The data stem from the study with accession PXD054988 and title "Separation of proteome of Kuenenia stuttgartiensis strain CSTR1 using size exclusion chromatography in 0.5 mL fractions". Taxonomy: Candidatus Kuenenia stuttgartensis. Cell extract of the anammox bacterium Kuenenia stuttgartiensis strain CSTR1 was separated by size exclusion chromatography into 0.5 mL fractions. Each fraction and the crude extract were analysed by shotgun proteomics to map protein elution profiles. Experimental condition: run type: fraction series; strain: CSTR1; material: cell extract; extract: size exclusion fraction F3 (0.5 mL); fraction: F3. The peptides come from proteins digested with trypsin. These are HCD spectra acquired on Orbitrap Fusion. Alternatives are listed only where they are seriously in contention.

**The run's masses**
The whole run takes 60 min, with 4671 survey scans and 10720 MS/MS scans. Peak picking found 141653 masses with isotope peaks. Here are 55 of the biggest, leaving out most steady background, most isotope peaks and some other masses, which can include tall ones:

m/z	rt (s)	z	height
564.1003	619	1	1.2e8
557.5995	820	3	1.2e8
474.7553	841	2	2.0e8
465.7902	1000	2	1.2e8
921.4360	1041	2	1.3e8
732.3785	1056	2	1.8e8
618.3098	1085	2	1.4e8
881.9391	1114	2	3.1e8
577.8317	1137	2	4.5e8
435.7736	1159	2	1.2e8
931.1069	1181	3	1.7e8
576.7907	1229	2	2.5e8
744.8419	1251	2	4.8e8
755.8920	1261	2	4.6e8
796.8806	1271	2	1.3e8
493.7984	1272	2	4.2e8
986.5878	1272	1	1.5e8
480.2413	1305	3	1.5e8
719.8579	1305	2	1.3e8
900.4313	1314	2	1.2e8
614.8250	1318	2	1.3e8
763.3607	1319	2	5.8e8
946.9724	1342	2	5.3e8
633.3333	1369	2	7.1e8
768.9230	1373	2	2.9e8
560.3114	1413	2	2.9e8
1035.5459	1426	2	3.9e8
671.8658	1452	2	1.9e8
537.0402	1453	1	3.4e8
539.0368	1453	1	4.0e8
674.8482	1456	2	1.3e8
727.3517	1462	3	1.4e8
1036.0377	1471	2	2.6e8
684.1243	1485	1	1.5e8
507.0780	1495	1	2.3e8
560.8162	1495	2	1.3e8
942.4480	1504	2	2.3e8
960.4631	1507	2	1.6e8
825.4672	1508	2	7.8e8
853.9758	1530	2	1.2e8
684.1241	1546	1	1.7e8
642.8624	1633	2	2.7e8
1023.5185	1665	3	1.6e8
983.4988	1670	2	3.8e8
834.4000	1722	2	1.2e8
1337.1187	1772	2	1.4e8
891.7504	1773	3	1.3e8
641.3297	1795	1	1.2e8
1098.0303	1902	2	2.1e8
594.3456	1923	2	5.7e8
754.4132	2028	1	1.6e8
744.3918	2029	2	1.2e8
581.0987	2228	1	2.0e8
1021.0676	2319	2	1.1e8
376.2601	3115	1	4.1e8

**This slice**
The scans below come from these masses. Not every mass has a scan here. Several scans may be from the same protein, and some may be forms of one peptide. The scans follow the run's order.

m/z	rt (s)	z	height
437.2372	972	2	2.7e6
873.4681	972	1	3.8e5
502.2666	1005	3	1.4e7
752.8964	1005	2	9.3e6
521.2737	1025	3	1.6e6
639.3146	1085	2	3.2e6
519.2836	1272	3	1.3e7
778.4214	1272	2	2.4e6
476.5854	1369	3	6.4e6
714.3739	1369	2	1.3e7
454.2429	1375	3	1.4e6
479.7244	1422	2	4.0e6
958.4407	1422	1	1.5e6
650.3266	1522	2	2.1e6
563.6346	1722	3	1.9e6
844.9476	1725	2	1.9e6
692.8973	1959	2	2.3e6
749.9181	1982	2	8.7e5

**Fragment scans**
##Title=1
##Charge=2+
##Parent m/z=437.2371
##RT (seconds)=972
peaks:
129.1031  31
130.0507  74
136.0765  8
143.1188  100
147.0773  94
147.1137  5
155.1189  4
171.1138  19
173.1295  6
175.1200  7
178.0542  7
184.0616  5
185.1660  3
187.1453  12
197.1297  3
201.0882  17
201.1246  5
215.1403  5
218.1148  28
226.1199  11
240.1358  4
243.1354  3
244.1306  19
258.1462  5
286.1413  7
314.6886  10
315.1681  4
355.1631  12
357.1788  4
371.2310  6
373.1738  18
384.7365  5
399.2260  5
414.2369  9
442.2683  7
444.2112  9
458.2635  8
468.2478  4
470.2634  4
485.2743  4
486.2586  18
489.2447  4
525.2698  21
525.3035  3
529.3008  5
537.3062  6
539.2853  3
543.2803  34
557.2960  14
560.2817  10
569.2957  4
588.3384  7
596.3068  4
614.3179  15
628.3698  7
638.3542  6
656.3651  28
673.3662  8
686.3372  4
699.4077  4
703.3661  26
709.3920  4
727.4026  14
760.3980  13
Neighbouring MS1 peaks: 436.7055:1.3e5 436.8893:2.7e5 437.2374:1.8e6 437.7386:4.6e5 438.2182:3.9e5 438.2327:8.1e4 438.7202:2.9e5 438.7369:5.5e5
Putative peptide: GLDKEIAQ
Confidence: 99%
Protein: Pyruvate, phosphate dikinase (ppsA, Q1Q177, Kuenenia stuttgartiensis)
Fragment annotation: 130.0507: y1-17 | 143.1188: a2 | 147.0773: y1 | 171.1138: b2 | 201.0882: y2-17 | 215.1403: EI-28 internal | 218.1148: y2 | 243.1354: EI internal | 244.1306: DK internal | 258.1462: a3 | 286.1413: b3 | 355.1631: DKE-18 internal | 371.2310: KEI internal | 373.1738: DKE internal | 414.2369: b4 | 442.2683: KEIA internal | 486.2586: LDKE internal | 525.2698: b5-18 | 543.2803: b5 | 588.3384: y5 | 628.3698: a6 | 638.3542: b6-18 | 656.3651: b6 | 686.3372: y6-17 | 699.4077: a7 | 703.3661: y6 | 709.3920: b7-18 | 727.4026: b7

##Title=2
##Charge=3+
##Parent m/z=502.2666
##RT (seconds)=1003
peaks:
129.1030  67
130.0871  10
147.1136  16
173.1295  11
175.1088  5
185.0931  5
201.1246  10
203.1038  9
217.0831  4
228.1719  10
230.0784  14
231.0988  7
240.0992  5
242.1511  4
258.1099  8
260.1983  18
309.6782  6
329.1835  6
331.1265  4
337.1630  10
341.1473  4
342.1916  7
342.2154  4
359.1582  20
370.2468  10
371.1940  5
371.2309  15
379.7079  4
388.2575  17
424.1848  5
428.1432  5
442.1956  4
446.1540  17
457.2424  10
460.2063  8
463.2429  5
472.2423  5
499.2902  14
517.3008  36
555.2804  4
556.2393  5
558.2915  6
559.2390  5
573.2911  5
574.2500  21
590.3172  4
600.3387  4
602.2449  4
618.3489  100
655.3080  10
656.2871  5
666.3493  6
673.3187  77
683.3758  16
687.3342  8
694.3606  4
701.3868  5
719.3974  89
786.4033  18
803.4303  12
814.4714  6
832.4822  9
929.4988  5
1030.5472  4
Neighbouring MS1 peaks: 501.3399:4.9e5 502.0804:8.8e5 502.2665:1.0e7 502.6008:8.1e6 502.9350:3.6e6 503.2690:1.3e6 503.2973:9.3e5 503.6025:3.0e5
Putative peptide: VKNDTDLTTEQLK
Confidence: 99%
Protein: Pyruvate, phosphate dikinase (ppsA, Q1Q177, Kuenenia stuttgartiensis)
Fragment annotation: 129.1030: y1-18 | 130.0871: y1-17 | 147.1136: y1 | 175.1088: TT-28 internal | 185.0931: TT-18 internal | 203.1038: TT internal | 217.0831: DT internal | 228.1719: b2 | 230.0784: ND internal | 231.0988: TE internal | 240.0992: EQ-18 internal | 242.1511: QL internal | 258.1099: EQ internal | 260.1983: y2 | 309.6782: y5^2 | 331.1265: NDT internal | 337.1630: b6^2 | 341.1473: TEQ-18 internal | 342.2154: b3 | 359.1582: TEQ internal | 370.2468: y3-18 | 371.1940: EQL internal | 371.2309: y3-17 | 388.2575: y3 | 446.1540: NDTD internal | 457.2424: b4 | 460.2063: TTEQ internal | 472.2423: TEQL internal | 499.2902: y4-18 | 517.3008: y4 | 558.2915: b5 | 573.2911: y10-18^2 | 600.3387: y5-18 | 618.3489: y5 | 655.3080: b6-18 | 656.2871: b6-17 | 673.3187: b6 | 694.3606: y12-18^2 | 701.3868: y6-18 | 719.3974: y6 | 786.4033: b7 | 814.4714: y7-18 | 832.4822: y7 | 929.4988: y8-18 | 1030.5472: y9-18

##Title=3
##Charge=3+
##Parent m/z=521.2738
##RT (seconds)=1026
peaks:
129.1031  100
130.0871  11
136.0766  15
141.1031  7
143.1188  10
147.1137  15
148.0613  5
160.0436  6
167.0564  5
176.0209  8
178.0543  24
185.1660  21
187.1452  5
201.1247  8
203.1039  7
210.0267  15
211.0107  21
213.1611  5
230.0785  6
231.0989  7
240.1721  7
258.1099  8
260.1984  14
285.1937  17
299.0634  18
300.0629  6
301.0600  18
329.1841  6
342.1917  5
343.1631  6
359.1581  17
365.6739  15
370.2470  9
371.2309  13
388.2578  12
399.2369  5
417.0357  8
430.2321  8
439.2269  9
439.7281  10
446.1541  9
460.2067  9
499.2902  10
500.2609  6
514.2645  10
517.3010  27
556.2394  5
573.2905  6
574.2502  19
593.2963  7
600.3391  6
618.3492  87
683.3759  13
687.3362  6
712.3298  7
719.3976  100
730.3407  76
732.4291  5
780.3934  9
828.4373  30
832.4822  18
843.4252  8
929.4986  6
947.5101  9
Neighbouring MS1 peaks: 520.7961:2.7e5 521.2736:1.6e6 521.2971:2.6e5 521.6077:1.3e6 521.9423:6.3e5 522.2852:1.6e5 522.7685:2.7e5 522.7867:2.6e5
Relative to scan 2, this peptide measures about 57.02 Da heavier. Recurring here: that scan's y1, y2, y3, y4, y5, y6 and y7. Moved by the same mass, divided by the ion's charge: scan 2's b2 to 285.1937, b3 to 399.2369, b4 to 514.2645, b6 to 730.3407, b6^2 to 365.6739.
Putative peptide: [Carbamidomethyl]-VKNDTDLTTEQLK
Confidence: 65%
Could also be: VK[Carbamidomethyl]NDTDLTTEQLK - 5%
Localization is not certain.
Protein: Pyruvate, phosphate dikinase (ppsA, Q1Q177, Kuenenia stuttgartiensis), if the peptide is right
Fragment annotation for the first candidate: 129.1031: a1 | 130.0871: y1-17 | 147.1137: y1 | 203.1039: TT internal | 230.0785: ND internal | 231.0989: TE internal | 258.1099: EQ internal | 260.1984: y2 | 285.1937: b2 | 359.1581: TEQ internal | 365.6739: b6^2 | 370.2470: y3-18 | 371.2309: y3-17 | 388.2578: y3 | 399.2369: b3 | 446.1541: NDTD internal | 460.2067: TTEQ internal | 499.2902: y4-18 | 514.2645: b4 | 517.3010: y4 | 573.2905: y10-18^2 | 600.3391: y5-18 | 618.3492: y5 | 712.3298: b6-18 | 719.3976: y6 | 730.3407: b6 | 832.4822: y7 | 843.4252: b7 | 929.4986: y8-18 | 947.5101: y8

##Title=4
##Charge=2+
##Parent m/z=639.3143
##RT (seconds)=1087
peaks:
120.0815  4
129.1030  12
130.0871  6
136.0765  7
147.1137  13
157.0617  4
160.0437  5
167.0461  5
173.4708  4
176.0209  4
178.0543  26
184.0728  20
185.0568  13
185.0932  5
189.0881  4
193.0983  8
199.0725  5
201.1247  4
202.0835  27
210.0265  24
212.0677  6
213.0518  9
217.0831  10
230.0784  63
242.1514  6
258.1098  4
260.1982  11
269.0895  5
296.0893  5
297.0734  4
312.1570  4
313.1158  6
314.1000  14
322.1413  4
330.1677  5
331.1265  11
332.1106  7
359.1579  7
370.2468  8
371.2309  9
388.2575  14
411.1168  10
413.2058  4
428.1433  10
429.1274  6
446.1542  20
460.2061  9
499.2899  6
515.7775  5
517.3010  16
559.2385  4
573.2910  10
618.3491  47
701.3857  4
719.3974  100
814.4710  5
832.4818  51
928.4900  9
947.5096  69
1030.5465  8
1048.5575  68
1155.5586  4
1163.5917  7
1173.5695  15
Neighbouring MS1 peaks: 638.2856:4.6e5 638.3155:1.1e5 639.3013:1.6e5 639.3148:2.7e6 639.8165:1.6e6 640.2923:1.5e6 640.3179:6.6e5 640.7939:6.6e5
Against scan 2, this peptide measures about 227.16 Da lighter. The peaks in common include that scan's y1, y2, y3, y4, y5, y6 and y7. Shifted by that mass: that scan's b4 to 230.0784 (b2 here), b5 to 331.1265 (b3 here), b6 to 446.1542 (b4 here), b7 to 559.2385 (b5 here).
Putative peptide: NDTDLTTEQLK
Confidence: 99%
Protein: Pyruvate, phosphate dikinase (ppsA, Q1Q177, Kuenenia stuttgartiensis)
Fragment annotation: 129.1030: y1-18 | 130.0871: y1-17 | 147.1137: y1 | 189.0881: DT-28 internal | 199.0725: DT-18 internal | 202.0835: a2 | 212.0677: b2-18 | 213.0518: b2-17 | 217.0831: DT internal | 230.0784: b2 | 242.1514: QL internal | 258.1098: EQ internal | 260.1982: y2 | 312.1570: TDL-18 internal | 313.1158: b3-18 | 314.1000: b3-17 | 330.1677: TDL internal | 331.1265: b3 | 332.1106: DTD internal | 359.1579: TEQ internal | 370.2468: y3-18 | 371.2309: y3-17 | 388.2575: y3 | 428.1433: b4-18 | 429.1274: b4-17 | 446.1542: b4 | 460.2061: TTEQ internal | 499.2899: y4-18 | 515.7775: y9-18^2 | 517.3010: y4 | 559.2385: b5 | 573.2910: y10-18^2 | 618.3491: y5 | 701.3857: y6-18 | 719.3974: y6 | 814.4710: y7-18 | 832.4818: y7 | 947.5096: y8 | 1030.5465: y9-18 | 1048.5575: y9 | 1163.5917: y10

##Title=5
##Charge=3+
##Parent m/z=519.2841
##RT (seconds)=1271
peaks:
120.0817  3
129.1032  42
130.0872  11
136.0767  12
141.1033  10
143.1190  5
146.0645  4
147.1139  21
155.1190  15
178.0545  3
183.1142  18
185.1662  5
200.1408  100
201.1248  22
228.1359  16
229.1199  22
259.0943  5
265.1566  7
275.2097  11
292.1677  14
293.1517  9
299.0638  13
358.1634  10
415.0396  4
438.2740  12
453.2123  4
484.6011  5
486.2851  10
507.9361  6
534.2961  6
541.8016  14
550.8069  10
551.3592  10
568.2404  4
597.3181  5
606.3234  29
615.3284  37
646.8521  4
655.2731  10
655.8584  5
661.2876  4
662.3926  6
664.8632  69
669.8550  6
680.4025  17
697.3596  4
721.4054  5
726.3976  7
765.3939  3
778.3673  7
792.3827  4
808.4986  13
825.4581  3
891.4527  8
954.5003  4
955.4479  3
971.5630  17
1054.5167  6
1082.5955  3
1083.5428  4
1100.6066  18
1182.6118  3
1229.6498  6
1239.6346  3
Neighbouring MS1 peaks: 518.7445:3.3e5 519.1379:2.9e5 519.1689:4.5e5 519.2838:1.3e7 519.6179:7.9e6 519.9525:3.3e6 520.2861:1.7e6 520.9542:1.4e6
Putative peptide: NIVEEYKEIYKK
Confidence: 99%
Protein: Pyruvate, phosphate dikinase (ppsA, Q1Q177, Kuenenia stuttgartiensis)
Fragment annotation: 129.1032: y1-18 | 130.0872: y1-17 | 136.0767: imm Y | 147.1139: y1 | 200.1408: a2 | 201.1248: VE-28 internal | 228.1359: b2 | 229.1199: VE internal | 259.0943: EE internal | 275.2097: y2 | 292.1677: YK internal | 358.1634: VEE internal | 438.2740: y3 | 486.2851: y7^2 | 534.2961: YKEI internal | 541.8016: y8-18^2 | 550.8069: y8^2 | 551.3592: y4 | 606.3234: y9-18^2 | 615.3284: y9^2 | 655.8584: y10-18^2 | 662.3926: y5-18 | 664.8632: y10^2 | 680.4025: y5 | 721.4054: y11^2 | 808.4986: y6 | 971.5630: y7 | 1082.5955: y8-18 | 1100.6066: y8 | 1229.6498: y9

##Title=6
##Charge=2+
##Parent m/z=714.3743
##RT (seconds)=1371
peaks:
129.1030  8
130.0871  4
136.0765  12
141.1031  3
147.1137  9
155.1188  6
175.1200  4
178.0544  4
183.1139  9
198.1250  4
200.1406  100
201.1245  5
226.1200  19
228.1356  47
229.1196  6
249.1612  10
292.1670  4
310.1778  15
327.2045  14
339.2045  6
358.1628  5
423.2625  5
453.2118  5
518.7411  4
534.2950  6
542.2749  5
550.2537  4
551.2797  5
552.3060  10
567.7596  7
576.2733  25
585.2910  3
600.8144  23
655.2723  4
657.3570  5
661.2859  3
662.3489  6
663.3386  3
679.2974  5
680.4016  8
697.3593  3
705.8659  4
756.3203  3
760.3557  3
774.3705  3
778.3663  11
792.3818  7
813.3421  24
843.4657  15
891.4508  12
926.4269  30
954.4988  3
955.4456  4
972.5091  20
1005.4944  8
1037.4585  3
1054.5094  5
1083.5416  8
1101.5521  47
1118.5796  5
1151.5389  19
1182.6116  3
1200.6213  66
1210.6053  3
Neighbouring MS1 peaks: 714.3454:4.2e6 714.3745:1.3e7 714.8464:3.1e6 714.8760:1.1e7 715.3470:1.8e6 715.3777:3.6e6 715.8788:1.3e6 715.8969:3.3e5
Against scan 5, this peptide measures about 128.10 Da lighter. Recurring here: scan 5's b2 and y1. Shifted by that mass: that scan's y3 to 310.1778 (y2 here), y4 to 423.2625 (y3 here), y5 to 552.3060 (y4 here), y6 to 680.4016 (y5 here), y7 to 843.4657 (y6 here).
Putative peptide: NIVEEYKEIYK
Confidence: 99%
Protein: Pyruvate, phosphate dikinase (ppsA, Q1Q177, Kuenenia stuttgartiensis)
Fragment annotation: 129.1030: y1-18 | 130.0871: y1-17 | 136.0765: imm Y | 147.1137: y1 | 200.1406: a2 | 201.1245: VE-28 internal | 228.1356: b2 | 229.1196: VE internal | 292.1670: y2-18 | 310.1778: y2 | 327.2045: b3 | 358.1628: VEE internal | 423.2625: y3 | 534.2950: y4-18 | 542.2749: y8-18^2 | 550.2537: EEYK internal | 551.2797: y8^2 | 552.3060: y4 | 585.2910: b5 | 600.8144: y9^2 | 657.3570: y10^2 | 680.4016: y5 | 705.8659: precursor-17^2 | 843.4657: y6 | 954.4988: y7-18 | 972.5091: y7 | 1005.4944: b8 | 1083.5416: y8-18 | 1101.5521: y8 | 1118.5796: b9 | 1182.6116: y9-18 | 1200.6213: y9

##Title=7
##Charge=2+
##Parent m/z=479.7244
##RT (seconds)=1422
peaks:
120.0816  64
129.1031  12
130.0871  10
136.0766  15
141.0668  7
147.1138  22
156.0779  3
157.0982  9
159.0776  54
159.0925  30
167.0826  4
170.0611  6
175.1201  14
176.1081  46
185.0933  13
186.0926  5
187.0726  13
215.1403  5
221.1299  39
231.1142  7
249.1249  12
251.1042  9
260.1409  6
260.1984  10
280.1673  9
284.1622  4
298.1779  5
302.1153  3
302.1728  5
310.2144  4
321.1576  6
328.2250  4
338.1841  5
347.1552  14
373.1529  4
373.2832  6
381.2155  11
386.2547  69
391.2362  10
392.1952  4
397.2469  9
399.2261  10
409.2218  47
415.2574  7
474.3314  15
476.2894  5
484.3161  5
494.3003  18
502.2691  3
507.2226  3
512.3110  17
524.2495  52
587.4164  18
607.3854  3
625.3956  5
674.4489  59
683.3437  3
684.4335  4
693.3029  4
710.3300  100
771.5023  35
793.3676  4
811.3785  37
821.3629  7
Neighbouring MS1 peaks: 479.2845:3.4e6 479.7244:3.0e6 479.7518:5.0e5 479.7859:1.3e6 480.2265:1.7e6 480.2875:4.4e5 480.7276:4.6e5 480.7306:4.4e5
Putative peptide: FTWDAYR
Confidence: 99%
Protein: Pyruvate, phosphate dikinase (ppsA, Q1Q177, Kuenenia stuttgartiensis)
Fragment annotation: 120.0816: imm F | 136.0766: imm Y | 159.0925: imm W | 175.1201: y1 | 221.1299: a2 | 231.1142: b2-18 | 249.1249: b2 | 302.1153: WD internal | 321.1576: y2-17 | 338.1841: y2 | 347.1552: y5-17^2 | 373.1529: WDA internal | 392.1952: y3-17 | 409.2218: y3 | 507.2226: y4-17 | 524.2495: y4 | 693.3029: y5-17 | 710.3300: y5 | 793.3676: y6-18 | 811.3785: y6
Apparently also in the isolation window: DAPSITLIK (2+), giving 147.1138: y1 | 187.0726: b2 | 260.1984: y2 | 373.2832: y3 | 474.3314: y4 | 587.4164: y5 | 674.4489: y6 | 771.5023: y7

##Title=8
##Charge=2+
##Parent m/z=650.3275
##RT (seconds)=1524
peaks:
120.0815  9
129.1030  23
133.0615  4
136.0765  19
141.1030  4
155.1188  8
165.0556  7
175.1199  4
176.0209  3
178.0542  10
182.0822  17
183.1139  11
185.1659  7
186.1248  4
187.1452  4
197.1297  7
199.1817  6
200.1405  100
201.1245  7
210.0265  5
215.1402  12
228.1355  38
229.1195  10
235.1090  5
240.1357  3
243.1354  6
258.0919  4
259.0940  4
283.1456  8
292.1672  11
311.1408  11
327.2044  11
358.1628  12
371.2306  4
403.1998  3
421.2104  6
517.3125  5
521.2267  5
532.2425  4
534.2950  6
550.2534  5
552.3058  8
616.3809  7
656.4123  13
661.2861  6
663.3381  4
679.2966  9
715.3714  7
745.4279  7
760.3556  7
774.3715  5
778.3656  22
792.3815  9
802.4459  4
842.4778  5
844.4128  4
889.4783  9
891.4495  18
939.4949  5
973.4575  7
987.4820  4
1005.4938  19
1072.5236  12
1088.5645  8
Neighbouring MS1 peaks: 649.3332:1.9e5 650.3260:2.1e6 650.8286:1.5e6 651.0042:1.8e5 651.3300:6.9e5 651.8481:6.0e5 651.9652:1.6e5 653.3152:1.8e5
Compared with scan 6, the neutral mass is about 128.09 Da lighter. Recurring here: that scan's b2, b3 and b8. Moved by the same mass: scan 6's y2 to 182.0822 (y1 here), y5 to 552.3058 (y4 here), y6 to 715.3714 (y5 here), y7 to 844.4128 (y6 here), y8 to 973.4575 (y7 here).
Putative peptide: NIVEEYKEIY
Confidence: 99%
Protein: Pyruvate, phosphate dikinase (ppsA, Q1Q177, Kuenenia stuttgartiensis)
Fragment annotation: 136.0765: imm Y | 182.0822: y1 | 200.1405: a2 | 228.1355: b2 | 327.2044: b3 | 358.1628: VEE internal | 371.2306: KEI internal | 403.1998: EYK-18 internal | 421.2104: EYK internal | 521.2267: VEEY internal | 534.2950: y4-18 | 550.2534: EEYK internal | 552.3058: y4 | 715.3714: y5 | 844.4128: y6 | 973.4575: y7 | 987.4820: b8-18 | 1005.4938: b8 | 1072.5236: y8

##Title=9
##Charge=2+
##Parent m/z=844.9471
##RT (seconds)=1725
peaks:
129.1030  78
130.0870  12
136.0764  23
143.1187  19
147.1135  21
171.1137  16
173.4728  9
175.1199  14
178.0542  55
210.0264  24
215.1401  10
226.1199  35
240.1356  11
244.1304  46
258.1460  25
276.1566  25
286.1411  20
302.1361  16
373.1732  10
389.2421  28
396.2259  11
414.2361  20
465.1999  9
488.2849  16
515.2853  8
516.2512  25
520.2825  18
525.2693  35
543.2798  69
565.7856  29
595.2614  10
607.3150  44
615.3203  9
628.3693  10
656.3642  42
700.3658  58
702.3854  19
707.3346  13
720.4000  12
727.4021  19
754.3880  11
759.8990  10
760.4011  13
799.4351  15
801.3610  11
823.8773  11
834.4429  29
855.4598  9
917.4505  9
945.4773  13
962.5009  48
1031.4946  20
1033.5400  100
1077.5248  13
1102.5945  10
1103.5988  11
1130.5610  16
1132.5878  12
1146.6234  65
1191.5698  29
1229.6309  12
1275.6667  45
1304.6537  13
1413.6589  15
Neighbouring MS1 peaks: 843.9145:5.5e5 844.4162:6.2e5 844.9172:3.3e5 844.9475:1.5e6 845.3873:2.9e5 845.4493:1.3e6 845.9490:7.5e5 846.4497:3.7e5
Compared with scan 1, this peptide measures about 815.42 Da heavier. Recurring here: scan 1's b2, b3, b4, b5, b6 and b7. Shifted by that mass: scan 1's y1 to 962.5009 (y8 here), y2 to 1033.5400 (y9 here).
Putative peptide: GLDKEIAQNLSMLEK
Confidence: 99%
Protein: Pyruvate, phosphate dikinase (ppsA, Q1Q177, Kuenenia stuttgartiensis)
Fragment annotation: 129.1030: y1-18 | 130.0870: y1-17 | 143.1187: a2 | 147.1135: y1 | 171.1137: b2 | 244.1304: DK internal | 258.1460: a3 | 276.1566: y2 | 286.1411: b3 | 373.1732: DKE internal | 389.2421: y3 | 396.2259: b4-18 | 414.2361: b4 | 515.2853: a5 | 520.2825: y4 | 525.2693: b5-18 | 543.2798: b5 | 607.3150: y5 | 628.3693: a6 | 656.3642: b6 | 702.3854: y12^2 | 720.4000: y6 | 727.4021: b7 | 759.8990: y13^2 | 760.4011: y13^2 13C | 834.4429: y7 | 855.4598: b8 | 945.4773: y8-17 | 962.5009: y8 | 1033.5400: y9 | 1146.6234: y10 | 1275.6667: y11

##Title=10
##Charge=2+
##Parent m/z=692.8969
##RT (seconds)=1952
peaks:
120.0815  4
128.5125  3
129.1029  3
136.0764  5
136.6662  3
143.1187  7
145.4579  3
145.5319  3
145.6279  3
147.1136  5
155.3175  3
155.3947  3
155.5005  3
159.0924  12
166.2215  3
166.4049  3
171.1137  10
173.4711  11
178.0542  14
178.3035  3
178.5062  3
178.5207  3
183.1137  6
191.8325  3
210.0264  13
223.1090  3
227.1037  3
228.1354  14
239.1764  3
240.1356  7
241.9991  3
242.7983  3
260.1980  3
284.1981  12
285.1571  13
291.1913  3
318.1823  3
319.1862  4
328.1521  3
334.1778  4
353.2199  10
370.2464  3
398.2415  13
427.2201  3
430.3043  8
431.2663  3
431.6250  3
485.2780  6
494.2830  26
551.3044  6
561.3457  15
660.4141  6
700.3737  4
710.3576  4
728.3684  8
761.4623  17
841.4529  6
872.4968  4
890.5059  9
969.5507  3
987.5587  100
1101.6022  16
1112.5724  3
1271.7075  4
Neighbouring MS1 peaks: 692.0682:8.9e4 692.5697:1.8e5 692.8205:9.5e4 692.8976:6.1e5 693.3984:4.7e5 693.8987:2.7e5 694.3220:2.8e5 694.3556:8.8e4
Putative peptide: LGLNPETVMGLIK
Confidence: 99%
Protein: Pyruvate, phosphate dikinase (ppsA, Q1Q177, Kuenenia stuttgartiensis)
Fragment annotation: 129.1029: y1-18 | 143.1187: a2 | 147.1136: y1 | 171.1137: b2 | 227.1037: PE internal | 228.1354: LN internal | 260.1980: y2 | 284.1981: b3 | 285.1571: GLN internal | 328.1521: PET internal | 370.2464: a4 | 398.2415: b4 | 427.2201: PETV internal | 430.3043: y4 | 485.2780: y9-18^2 | 494.2830: y9^2 | 551.3044: y10^2 | 561.3457: y5 | 660.4141: y6 | 761.4623: y7 | 872.4968: y8-18 | 890.5059: y8 | 969.5507: y9-18 | 987.5587: y9 | 1101.6022: y10 | 1271.7075: y12

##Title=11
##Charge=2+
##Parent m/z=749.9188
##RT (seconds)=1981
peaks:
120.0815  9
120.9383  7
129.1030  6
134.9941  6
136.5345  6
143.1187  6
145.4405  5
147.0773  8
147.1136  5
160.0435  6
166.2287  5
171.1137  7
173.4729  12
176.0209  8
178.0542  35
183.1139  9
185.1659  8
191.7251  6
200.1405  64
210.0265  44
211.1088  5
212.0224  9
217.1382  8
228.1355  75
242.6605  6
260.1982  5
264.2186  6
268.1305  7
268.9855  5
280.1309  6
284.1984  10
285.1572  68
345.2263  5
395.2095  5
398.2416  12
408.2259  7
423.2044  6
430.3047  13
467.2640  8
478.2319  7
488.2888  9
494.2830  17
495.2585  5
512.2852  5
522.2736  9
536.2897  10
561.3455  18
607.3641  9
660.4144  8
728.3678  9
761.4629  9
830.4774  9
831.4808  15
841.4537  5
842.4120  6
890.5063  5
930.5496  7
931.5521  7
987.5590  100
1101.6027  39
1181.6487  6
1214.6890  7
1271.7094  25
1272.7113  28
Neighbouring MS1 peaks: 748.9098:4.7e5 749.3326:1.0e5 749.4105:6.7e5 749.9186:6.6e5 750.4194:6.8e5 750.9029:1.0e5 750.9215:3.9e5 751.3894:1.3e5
Against scan 10, the neutral mass is about 114.04 Da heavier. The peaks in common include that scan's y5, y6, y7, y8, y9, y9^2, y10 and y12. Shifted by that mass: that scan's b2 to 285.1572 (b3 here), b3 to 398.2416 (b4 here), b4 to 512.2852 (b5 here).
Putative peptide: NLGLNPETVMGLIK
Confidence: 99%
Protein: Pyruvate, phosphate dikinase (ppsA, Q1Q177, Kuenenia stuttgartiensis)
Fragment annotation: 129.1030: y1-18 | 143.1187: LG-28 internal | 147.1136: y1 | 171.1137: LG internal | 200.1405: a2 | 211.1088: b2-17 | 228.1355: b2 | 260.1982: y2 | 268.1305: b3-17 | 284.1984: LGL internal | 285.1572: b3 | 398.2416: b4 | 430.3047: y4 | 494.2830: y9^2 | 495.2585: b5-17 | 512.2852: b5 | 561.3455: y5 | 660.4144: y6 | 761.4629: y7 | 890.5063: y8 | 987.5590: y9 | 1101.6027: y10 | 1214.6890: y11 | 1271.7094: y12 | 1272.7113: y12 13C

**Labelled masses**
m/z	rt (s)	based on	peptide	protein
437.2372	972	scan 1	GLDKEIAQ	ppsA
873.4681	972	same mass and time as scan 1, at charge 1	GLDKEIAQ	ppsA
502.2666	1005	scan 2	VKNDTDLTTEQLK	ppsA
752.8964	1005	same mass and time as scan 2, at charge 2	VKNDTDLTTEQLK	ppsA
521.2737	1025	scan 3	[Carbamidomethyl]-VKNDTDLTTEQLK (uncertain)	ppsA, if the peptide is right
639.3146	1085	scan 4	NDTDLTTEQLK	ppsA
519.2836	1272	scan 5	NIVEEYKEIYKK	ppsA
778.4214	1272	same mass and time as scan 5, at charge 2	NIVEEYKEIYKK	ppsA
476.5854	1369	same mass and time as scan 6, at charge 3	NIVEEYKEIYK	ppsA
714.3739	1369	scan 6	NIVEEYKEIYK	ppsA
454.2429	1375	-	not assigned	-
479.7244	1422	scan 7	FTWDAYR	ppsA
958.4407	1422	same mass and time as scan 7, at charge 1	FTWDAYR	ppsA
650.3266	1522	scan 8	NIVEEYKEIY	ppsA
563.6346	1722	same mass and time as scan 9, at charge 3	GLDKEIAQNLSMLEK	ppsA
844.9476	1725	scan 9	GLDKEIAQNLSMLEK	ppsA
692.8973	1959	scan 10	LGLNPETVMGLIK	ppsA
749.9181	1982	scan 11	NLGLNPETVMGLIK	ppsA

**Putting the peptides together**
- Scans 1, 2, 4, 5, 6, 7, 8, 9, 10 and 11: 10 peptides of Pyruvate, phosphate dikinase (ppsA, Q1Q177, Kuenenia stuttgartiensis). These scans cover residues 65-79, 113-126, 133-139 and 170-194 of its 922 residues. Scan 3 may belong here too.